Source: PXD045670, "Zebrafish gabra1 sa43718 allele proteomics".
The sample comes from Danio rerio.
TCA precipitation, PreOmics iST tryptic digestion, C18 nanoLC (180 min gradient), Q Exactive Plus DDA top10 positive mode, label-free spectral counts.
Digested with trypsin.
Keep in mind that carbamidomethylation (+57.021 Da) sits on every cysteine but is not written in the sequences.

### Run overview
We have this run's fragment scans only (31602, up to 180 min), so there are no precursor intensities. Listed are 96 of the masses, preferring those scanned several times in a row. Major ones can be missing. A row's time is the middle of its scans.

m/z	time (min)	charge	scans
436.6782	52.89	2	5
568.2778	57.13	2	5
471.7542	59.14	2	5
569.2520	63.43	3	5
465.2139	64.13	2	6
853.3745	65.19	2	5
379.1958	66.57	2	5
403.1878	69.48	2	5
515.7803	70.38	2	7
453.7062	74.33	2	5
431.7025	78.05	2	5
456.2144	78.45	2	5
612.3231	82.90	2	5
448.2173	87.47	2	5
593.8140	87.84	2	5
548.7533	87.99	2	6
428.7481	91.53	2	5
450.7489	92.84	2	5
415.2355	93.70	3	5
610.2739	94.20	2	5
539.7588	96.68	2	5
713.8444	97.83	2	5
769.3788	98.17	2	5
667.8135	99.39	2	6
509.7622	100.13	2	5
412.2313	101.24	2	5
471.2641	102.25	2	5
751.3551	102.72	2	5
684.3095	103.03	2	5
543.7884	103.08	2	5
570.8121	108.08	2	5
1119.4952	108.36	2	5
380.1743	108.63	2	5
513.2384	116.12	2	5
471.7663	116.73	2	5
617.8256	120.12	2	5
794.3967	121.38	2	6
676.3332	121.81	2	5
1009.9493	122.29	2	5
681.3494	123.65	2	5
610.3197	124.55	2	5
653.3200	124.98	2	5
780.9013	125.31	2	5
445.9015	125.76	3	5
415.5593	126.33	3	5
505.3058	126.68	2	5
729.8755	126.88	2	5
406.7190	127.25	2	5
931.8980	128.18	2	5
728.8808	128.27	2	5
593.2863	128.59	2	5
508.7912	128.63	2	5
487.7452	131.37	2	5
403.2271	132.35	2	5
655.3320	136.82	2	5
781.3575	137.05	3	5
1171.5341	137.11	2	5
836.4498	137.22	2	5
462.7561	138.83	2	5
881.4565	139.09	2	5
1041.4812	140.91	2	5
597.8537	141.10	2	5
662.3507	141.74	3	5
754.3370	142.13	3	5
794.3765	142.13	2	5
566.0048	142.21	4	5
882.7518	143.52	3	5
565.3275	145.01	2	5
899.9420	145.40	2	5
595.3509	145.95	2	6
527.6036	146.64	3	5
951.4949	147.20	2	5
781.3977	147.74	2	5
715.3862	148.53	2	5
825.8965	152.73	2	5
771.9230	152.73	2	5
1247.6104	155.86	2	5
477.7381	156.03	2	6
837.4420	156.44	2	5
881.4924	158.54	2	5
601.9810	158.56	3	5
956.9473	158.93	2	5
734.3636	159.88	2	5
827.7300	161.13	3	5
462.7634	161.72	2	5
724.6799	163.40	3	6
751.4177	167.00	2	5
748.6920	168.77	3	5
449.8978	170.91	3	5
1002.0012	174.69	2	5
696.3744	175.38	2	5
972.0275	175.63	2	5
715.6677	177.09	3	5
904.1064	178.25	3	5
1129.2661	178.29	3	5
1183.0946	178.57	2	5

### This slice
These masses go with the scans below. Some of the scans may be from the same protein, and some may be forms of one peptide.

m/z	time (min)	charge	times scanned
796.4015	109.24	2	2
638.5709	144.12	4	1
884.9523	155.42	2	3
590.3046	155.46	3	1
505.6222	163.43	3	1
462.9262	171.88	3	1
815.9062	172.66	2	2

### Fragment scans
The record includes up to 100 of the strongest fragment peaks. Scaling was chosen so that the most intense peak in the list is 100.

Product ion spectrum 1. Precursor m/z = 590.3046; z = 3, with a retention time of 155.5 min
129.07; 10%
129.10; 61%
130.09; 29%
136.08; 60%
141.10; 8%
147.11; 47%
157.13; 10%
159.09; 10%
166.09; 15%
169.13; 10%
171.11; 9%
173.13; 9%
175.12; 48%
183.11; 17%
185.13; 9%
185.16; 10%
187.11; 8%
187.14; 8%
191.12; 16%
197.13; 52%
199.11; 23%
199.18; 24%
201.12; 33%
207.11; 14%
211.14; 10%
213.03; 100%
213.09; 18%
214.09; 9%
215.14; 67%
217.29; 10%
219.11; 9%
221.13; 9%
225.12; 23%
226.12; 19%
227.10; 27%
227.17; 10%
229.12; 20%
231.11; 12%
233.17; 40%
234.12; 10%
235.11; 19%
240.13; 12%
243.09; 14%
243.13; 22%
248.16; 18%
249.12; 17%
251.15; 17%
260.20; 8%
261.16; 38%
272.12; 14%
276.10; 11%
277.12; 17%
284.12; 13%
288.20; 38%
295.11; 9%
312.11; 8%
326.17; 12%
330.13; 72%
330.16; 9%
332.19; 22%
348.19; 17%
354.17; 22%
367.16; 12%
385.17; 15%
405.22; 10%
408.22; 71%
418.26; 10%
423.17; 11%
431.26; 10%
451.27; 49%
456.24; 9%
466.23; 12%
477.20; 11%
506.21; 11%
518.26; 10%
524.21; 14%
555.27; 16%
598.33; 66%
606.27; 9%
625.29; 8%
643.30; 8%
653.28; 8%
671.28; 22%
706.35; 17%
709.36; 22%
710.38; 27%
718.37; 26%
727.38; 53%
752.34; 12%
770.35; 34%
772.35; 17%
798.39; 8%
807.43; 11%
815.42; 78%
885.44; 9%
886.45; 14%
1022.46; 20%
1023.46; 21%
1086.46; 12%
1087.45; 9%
Peak labels: 147.11: y1, 261.16: y2, 332.19: y3, 431.26: y4, 718.37: y7, 815.42: y8, 408.22: y8++, 886.45: y9, 295.11: b2, 423.17: b3, 524.21: b4, 671.28: b5, 770.35: b6, 129.10: y1-H2O, 130.09: y1-NH3, 798.39: y8-NH3, 506.21: b4-H2O, 653.28: b5-H2O, 706.35: b6-CH4SO, 752.34: b6-H2O, 284.12: internal PEG, 348.19: internal TFV, 385.17: internal PEGT, 555.27: internal PEGTVA
Rank 1: FM[+15.9949]QTFVLAPEGTVANK
ID confidence: high
From: Ras GTPase-activating protein-binding protein 1 isoform X1 (g3bp1, A0A8M2BKD5)

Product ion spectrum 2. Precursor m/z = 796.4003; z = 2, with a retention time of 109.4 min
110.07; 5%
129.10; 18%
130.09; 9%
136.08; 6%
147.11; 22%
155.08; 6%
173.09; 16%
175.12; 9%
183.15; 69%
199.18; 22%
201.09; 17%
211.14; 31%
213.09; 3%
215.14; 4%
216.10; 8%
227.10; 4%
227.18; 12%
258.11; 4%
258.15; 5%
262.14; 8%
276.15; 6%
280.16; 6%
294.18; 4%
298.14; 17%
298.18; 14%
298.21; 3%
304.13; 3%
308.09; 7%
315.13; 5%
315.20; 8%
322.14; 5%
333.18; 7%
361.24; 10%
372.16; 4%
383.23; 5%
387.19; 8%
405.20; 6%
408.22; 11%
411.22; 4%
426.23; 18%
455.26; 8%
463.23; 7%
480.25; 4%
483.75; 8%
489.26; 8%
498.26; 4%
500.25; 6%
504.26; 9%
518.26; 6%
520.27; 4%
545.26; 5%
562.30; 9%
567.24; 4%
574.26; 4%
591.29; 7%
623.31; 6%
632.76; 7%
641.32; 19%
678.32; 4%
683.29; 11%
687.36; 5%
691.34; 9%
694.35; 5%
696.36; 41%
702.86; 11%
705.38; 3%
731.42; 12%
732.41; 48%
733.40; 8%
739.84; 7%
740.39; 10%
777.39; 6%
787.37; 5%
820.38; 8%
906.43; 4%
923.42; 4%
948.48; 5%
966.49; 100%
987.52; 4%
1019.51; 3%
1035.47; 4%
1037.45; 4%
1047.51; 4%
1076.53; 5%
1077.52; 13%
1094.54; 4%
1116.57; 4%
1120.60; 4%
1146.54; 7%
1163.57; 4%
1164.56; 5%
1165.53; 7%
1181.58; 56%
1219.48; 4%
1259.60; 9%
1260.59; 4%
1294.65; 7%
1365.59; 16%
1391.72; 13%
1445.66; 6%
Peak labels: 147.11: y1, 276.15: y2, 405.20: y3, 504.26: y4, 641.32: y5, 740.39: y6, 966.49: y8, 483.75: y8++, 1094.54: y9, 1181.58: y10, 591.29: y10++, 1294.65: y11, 1391.72: y12, 696.36: y12++, 201.09: b2, 298.14: b3, 411.22: b4, 498.26: b5, 129.10: y1-H2O, 130.09: y1-NH3, 258.15: y2-H2O, 387.19: y3-H2O, 623.31: y5-H2O, 948.48: y8-H2O, 1076.53: y9-H2O, 1077.52: y9-NH3, 1163.57: y10-H2O, 1164.56: y10-NH3, 687.36: y12-H2O++, 480.25: b5-H2O, 173.09: a2, 383.23: a4, 183.15: internal PI-CO, 211.14: internal PI, 216.10: internal SQ, 227.10: internal EP, 280.16: internal PIS-H2O, 298.18: internal PIS, 426.23: internal PISQ, 463.23: internal PEVH, 562.30: internal PEVHV, 691.34: internal PEVHVE, 110.07: immonium H
Rank 1: AEPISQPEVHVEEK
ID confidence: high
From: Ras GTPase-activating protein-binding protein 1 isoform X1 (g3bp1, A0A8M2BKD5)

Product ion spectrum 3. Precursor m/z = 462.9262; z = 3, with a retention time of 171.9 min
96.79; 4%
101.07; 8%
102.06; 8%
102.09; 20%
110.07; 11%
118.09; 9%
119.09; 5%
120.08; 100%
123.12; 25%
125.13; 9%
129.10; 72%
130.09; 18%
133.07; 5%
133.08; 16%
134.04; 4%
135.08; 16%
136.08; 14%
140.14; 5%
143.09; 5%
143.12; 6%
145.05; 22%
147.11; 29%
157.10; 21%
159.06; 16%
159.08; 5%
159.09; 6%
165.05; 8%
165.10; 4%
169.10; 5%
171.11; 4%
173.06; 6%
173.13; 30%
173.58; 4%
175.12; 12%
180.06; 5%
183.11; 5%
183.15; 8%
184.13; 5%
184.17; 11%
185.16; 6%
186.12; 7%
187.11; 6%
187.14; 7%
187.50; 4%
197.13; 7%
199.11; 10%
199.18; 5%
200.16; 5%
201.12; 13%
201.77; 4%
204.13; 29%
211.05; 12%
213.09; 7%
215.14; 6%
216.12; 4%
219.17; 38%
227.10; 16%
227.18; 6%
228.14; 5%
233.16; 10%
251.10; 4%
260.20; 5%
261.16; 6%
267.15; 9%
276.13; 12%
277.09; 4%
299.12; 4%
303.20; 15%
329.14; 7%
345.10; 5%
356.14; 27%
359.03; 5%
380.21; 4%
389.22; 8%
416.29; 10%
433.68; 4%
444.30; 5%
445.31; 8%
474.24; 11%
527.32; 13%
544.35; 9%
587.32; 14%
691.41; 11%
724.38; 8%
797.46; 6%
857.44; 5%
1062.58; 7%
Peak labels: 147.11: y1, 204.13: y2, 303.20: y3, 416.29: y4, 544.35: y5, 691.41: y6, 1062.58: y9, 157.10: b2, 228.14: b3, 130.09: y1-NH3, 186.12: y2-H2O, 187.11: y2-NH3, 527.32: y5-NH3, 129.10: a2, 356.14: internal PEE, 389.22: internal IFQ, 101.07: immonium Q, 102.06: immonium E, 120.08: immonium F
Rank 1: GVAPEEIFQLVGK
ID confidence: high
From: N-acetylneuraminate-9-phosphate synthase (nansa, Q6P0K4)

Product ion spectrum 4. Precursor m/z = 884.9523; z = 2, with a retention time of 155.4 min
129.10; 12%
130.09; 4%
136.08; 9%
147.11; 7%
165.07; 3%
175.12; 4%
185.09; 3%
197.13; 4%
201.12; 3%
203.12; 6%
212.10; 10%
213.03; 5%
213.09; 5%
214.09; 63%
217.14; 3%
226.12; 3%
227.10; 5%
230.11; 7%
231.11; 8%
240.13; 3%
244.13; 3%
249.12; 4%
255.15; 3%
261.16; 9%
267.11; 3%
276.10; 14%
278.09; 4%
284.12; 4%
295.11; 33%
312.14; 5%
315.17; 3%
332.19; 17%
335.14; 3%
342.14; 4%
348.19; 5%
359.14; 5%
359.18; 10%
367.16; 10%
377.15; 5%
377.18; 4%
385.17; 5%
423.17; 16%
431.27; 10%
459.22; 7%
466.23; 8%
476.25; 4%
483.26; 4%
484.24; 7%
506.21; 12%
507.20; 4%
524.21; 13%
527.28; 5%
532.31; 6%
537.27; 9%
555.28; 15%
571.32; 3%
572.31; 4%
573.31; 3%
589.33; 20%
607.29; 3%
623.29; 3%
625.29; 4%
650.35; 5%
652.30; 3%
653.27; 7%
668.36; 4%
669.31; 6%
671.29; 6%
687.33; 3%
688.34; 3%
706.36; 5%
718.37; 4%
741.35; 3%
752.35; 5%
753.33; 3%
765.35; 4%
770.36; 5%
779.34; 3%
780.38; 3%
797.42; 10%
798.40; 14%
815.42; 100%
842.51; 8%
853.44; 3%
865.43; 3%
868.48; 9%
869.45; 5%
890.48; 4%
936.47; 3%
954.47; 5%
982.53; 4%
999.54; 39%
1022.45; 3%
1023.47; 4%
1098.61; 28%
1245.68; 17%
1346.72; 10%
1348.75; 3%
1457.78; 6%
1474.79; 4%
The same neutral mass as scan 1, at another charge and at about the same time. Shared peaks include scan 1's b5, b6, y1, y2, y3, y4, y7 and y8.
Peak labels: 147.11: y1, 261.16: y2, 332.19: y3, 431.27: y4, 532.31: y5, 589.33: y6, 718.37: y7, 815.42: y8, 999.54: y10, 1098.61: y11, 1245.68: y12, 1346.72: y13, 1474.79: y14, 295.11: b2, 423.17: b3, 524.21: b4, 671.29: b5, 770.36: b6, 954.47: b8, 129.10: y1-H2O, 130.09: y1-NH3, 244.13: y2-NH3, 315.17: y3-NH3, 571.32: y6-H2O, 572.31: y6-NH3, 797.42: y8-H2O, 798.40: y8-NH3, 982.53: y10-NH3, 1457.78: y14-NH3, 231.11: b2-CH4SO, 506.21: b4-H2O, 607.29: b5-CH4SO, 653.27: b5-H2O, 706.36: b6-CH4SO, 752.35: b6-H2O, 753.33: b6-NH3, 865.43: b7-H2O, 890.48: b8-CH4SO, 936.47: b8-H2O, 267.11: a2, 201.12: internal TV, 212.10: internal QT-H2O, 227.10: internal PE, 230.11: internal QT, 249.12: internal TF, 276.10: internal M[+15.9949]Q, 284.12: internal PEG, 348.19: internal TFV, 359.14: internal M[+15.9949]QT-H2O, 377.15: internal M[+15.9949]QT, 377.18: internal QTF, 385.17: internal PEGT, 476.25: internal QTFV, 484.24: internal PEGTV, 555.28: internal PEGTVA
Rank 1: FM[+15.9949]QTFVLAPEGTVANK
ID confidence: high
From: Ras GTPase-activating protein-binding protein 1 isoform X1 (g3bp1, A0A8M2BKD5)

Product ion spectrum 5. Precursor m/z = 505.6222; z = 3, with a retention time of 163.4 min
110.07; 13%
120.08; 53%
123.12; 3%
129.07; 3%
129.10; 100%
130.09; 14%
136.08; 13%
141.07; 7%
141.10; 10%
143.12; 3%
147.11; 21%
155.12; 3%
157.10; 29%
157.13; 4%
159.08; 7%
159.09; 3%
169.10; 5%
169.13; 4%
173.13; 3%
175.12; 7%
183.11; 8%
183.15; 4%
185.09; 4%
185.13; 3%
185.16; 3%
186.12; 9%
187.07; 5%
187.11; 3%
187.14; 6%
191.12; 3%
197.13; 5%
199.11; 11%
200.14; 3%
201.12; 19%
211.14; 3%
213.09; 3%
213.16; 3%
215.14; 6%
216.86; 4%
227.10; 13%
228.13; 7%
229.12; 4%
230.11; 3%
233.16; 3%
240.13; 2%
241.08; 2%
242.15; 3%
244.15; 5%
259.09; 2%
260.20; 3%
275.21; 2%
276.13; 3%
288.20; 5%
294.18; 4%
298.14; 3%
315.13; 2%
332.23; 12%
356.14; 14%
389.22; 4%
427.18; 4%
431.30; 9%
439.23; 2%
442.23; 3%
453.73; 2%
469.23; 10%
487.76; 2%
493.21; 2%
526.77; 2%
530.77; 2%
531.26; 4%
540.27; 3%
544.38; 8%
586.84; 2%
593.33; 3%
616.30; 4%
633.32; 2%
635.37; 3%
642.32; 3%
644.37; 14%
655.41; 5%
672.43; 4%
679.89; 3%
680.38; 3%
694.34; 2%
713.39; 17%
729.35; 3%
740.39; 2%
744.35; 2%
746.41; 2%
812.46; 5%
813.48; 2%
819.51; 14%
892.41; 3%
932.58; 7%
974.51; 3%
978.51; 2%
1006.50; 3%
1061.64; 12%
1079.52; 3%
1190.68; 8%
Relative to scan 3, the neutral mass is about 128.09 Da heavier. Recurring here: scan 3's b2, b3 and y1. Shifted by that mass: scan 3's y2 to 332.23 (y3 here), y3 to 431.30 (y4 here), y4 to 544.38 (y5 here), y5 to 672.43 (y6 here), y6 to 819.51 (y7 here).
Peak labels: 147.11: y1, 275.21: y2, 332.23: y3, 431.30: y4, 544.38: y5, 672.43: y6, 819.51: y7, 932.58: y8, 1061.64: y9, 1190.68: y10, 644.37: y11++, 679.89: y12++, 157.10: b2, 228.13: b3, 130.09: y1-NH3, 655.41: y6-NH3, 586.84: y10-H2O++, 635.37: y11-H2O++, 129.10: a2, 200.14: a3, 141.10: internal AP-CO, 169.10: internal AP, 185.16: internal LV-CO, 186.12: internal GK, 199.11: internal PE-CO, 213.16: internal LV, 227.10: internal PE, 241.08: internal EE-H2O, 242.15: internal QL, 259.09: internal EE, 276.13: internal FQ, 298.14: internal APE, 356.14: internal PEE, 389.22: internal IFQ, 427.18: internal APEE, 469.23: internal PEEI, 616.30: internal PEEIF, 744.35: internal PEEIFQ, 120.08: immonium F
Rank 1: GVAPEEIFQLVGKK
ID confidence: high
From: N-acetylneuraminate-9-phosphate synthase (nansa, Q6P0K4)

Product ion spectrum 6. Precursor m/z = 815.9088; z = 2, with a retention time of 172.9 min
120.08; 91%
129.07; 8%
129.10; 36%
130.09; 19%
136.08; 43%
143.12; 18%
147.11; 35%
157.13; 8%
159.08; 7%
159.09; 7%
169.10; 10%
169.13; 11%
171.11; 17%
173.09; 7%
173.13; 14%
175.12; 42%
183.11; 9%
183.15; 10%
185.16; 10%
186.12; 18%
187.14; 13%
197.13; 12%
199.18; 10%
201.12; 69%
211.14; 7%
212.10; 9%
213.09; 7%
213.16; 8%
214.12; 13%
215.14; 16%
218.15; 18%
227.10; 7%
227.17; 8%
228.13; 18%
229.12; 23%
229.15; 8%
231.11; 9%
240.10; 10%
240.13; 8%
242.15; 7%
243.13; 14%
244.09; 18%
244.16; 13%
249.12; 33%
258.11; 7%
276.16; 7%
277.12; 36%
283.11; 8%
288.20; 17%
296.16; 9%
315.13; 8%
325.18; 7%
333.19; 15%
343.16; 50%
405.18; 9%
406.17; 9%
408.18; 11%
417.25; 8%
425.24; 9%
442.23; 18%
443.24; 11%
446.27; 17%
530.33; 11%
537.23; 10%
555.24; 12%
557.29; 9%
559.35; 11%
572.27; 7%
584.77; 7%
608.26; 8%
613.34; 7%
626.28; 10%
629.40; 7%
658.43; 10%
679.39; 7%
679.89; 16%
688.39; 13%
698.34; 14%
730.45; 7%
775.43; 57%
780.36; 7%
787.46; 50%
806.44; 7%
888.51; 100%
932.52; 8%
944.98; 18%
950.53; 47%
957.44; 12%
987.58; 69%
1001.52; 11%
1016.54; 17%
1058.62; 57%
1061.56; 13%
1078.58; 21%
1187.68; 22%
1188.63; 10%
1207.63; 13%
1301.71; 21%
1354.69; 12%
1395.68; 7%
Peak labels: 175.12: y1, 288.20: y2, 417.25: y3, 530.33: y4, 629.40: y5, 730.45: y6, 787.46: y7, 950.53: y8, 1078.58: y9, 1207.63: y10, 1354.69: y11, 277.12: b2, 932.52: y8-H2O, 1061.56: y9-NH3, 406.17: b3-H2O, 249.12: a2, 405.18: internal FEQ, 120.08: immonium F, 136.08: immonium Y
Rank 1: EFFEQYGTVLELR
ID confidence: high
From: Ras GTPase-activating protein-binding protein 1 isoform X1 (g3bp1, A0A8M2BKD5)
Probably mixed in: GLGTNEAVLSEILGTR [z=2] - 171.11: b2, 228.13: b3, 276.16: y2, 333.19: y3, 446.27: y4, 559.35: y5, 572.27: b6, 688.39: y6, 775.43: y7, 888.51: y8, 987.58: y9, 1058.62: y10

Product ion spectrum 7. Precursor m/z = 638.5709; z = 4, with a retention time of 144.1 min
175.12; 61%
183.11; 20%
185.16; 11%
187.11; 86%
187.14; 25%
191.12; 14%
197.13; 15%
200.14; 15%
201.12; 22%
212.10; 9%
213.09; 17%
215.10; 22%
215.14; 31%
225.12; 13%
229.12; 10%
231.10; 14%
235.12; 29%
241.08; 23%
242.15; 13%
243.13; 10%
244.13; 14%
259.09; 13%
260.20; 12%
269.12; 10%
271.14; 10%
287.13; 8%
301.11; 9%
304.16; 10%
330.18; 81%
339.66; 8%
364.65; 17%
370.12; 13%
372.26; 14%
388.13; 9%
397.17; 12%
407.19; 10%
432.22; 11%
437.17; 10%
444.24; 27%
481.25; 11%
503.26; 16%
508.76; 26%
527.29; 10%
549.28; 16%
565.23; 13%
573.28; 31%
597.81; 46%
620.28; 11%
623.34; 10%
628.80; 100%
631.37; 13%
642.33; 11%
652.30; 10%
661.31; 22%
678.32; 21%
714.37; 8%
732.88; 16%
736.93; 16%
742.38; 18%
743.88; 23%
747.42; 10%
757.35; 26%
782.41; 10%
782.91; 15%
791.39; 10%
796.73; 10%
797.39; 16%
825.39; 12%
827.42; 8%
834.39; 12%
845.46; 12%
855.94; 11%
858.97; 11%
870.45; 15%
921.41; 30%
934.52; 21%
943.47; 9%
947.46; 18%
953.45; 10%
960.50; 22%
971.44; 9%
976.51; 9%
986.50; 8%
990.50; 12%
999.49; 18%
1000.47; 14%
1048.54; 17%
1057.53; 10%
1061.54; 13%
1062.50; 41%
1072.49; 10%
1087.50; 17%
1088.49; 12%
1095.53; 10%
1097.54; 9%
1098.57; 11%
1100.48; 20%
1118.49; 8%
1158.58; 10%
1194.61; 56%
Peak labels: 260.20: y2, 631.37: y5, 845.46: y7, 960.50: y8, 1097.54: y9, 549.28: y9++, 1194.61: y10, 597.81: y10++, 732.88: y13++, 782.41: y14++, 855.94: y15++, 976.51: y17++, 796.73: y21+++, 364.65: b6++, 1087.50: b9, 943.47: y8-NH3, 782.91: y14++ iso1
Rank 1: YPDSHQLFVGNVPHDVDKNELK
ID confidence: high
From: Ras GTPase-activating protein-binding protein 1 isoform X1 (g3bp1, A0A8M2BKD5)

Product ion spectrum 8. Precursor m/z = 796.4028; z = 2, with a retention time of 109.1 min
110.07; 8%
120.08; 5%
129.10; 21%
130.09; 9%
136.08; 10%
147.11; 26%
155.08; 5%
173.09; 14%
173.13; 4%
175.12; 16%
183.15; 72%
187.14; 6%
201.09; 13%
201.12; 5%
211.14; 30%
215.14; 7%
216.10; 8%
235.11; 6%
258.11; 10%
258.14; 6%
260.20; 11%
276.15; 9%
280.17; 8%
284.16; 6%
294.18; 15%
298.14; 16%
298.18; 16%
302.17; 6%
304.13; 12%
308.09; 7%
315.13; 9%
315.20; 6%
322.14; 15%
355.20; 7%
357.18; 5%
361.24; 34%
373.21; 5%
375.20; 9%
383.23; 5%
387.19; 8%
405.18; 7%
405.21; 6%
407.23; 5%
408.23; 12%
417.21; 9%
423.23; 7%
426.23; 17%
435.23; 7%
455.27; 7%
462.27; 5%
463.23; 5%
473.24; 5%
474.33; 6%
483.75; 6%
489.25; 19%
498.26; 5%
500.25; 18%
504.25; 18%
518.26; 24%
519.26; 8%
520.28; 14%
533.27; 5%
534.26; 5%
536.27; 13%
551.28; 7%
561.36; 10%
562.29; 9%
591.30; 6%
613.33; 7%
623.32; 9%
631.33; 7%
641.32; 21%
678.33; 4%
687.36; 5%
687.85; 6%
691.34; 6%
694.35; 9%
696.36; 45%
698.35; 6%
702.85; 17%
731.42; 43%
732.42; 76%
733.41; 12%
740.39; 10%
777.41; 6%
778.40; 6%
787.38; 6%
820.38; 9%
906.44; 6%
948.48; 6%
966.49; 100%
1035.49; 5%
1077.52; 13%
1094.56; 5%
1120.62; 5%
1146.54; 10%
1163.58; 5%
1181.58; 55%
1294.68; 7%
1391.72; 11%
Same precursor as scan 2 and at about the same time. Recurring here: that scan's y8, y8++, y9, y10, y10++, y11, y12 and y12++.
Peak labels: 147.11: y1, 276.15: y2, 641.32: y5, 740.39: y6, 966.49: y8, 483.75: y8++, 1094.56: y9, 1181.58: y10, 591.30: y10++, 1294.68: y11, 1391.72: y12, 696.36: y12++, 201.09: b2, 298.14: b3, 498.26: b5, 129.10: y1-H2O, 130.09: y1-NH3, 258.14: y2-H2O, 387.19: y3-H2O, 623.32: y5-H2O, 948.48: y8-H2O, 1077.52: y9-NH3, 1163.58: y10-H2O, 687.36: y12-H2O++, 687.85: y12-NH3++, 173.09: a2, 280.17: internal PIS-H2O, 298.18: internal PIS, 426.23: internal PISQ, 463.23: internal PEVH, 691.34: internal PEVHVE, 110.07: immonium H
Rank 1: AEPISQPEVHVEEK
ID confidence: high
From: Ras GTPase-activating protein-binding protein 1 isoform X1 (g3bp1, A0A8M2BKD5)

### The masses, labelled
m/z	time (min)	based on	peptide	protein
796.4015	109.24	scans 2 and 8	AEPISQPEVHVEEK	g3bp1
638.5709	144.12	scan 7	YPDSHQLFVGNVPHDVDKNELK	g3bp1
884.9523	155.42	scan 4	FM[+15.9949]QTFVLAPEGTVANK	g3bp1
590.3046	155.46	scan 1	FM[+15.9949]QTFVLAPEGTVANK	g3bp1
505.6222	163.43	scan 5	GVAPEEIFQLVGKK	nansa
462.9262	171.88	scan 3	GVAPEEIFQLVGK	nansa
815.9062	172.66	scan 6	EFFEQYGTVLELR	g3bp1

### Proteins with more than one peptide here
- Scans 1, 2, 4, 6, 7 and 8: 4 peptides of Ras GTPase-activating protein-binding protein 1 isoform X1 (g3bp1, A0A8M2BKD5). These scans cover residues 108-123, 213-226 and 347-381 of its 485 residues.
- Scans 3 and 5: 2 peptides of N-acetylneuraminate-9-phosphate synthase (nansa, Q6P0K4). These scans cover residues 321-334 of its 359 residues.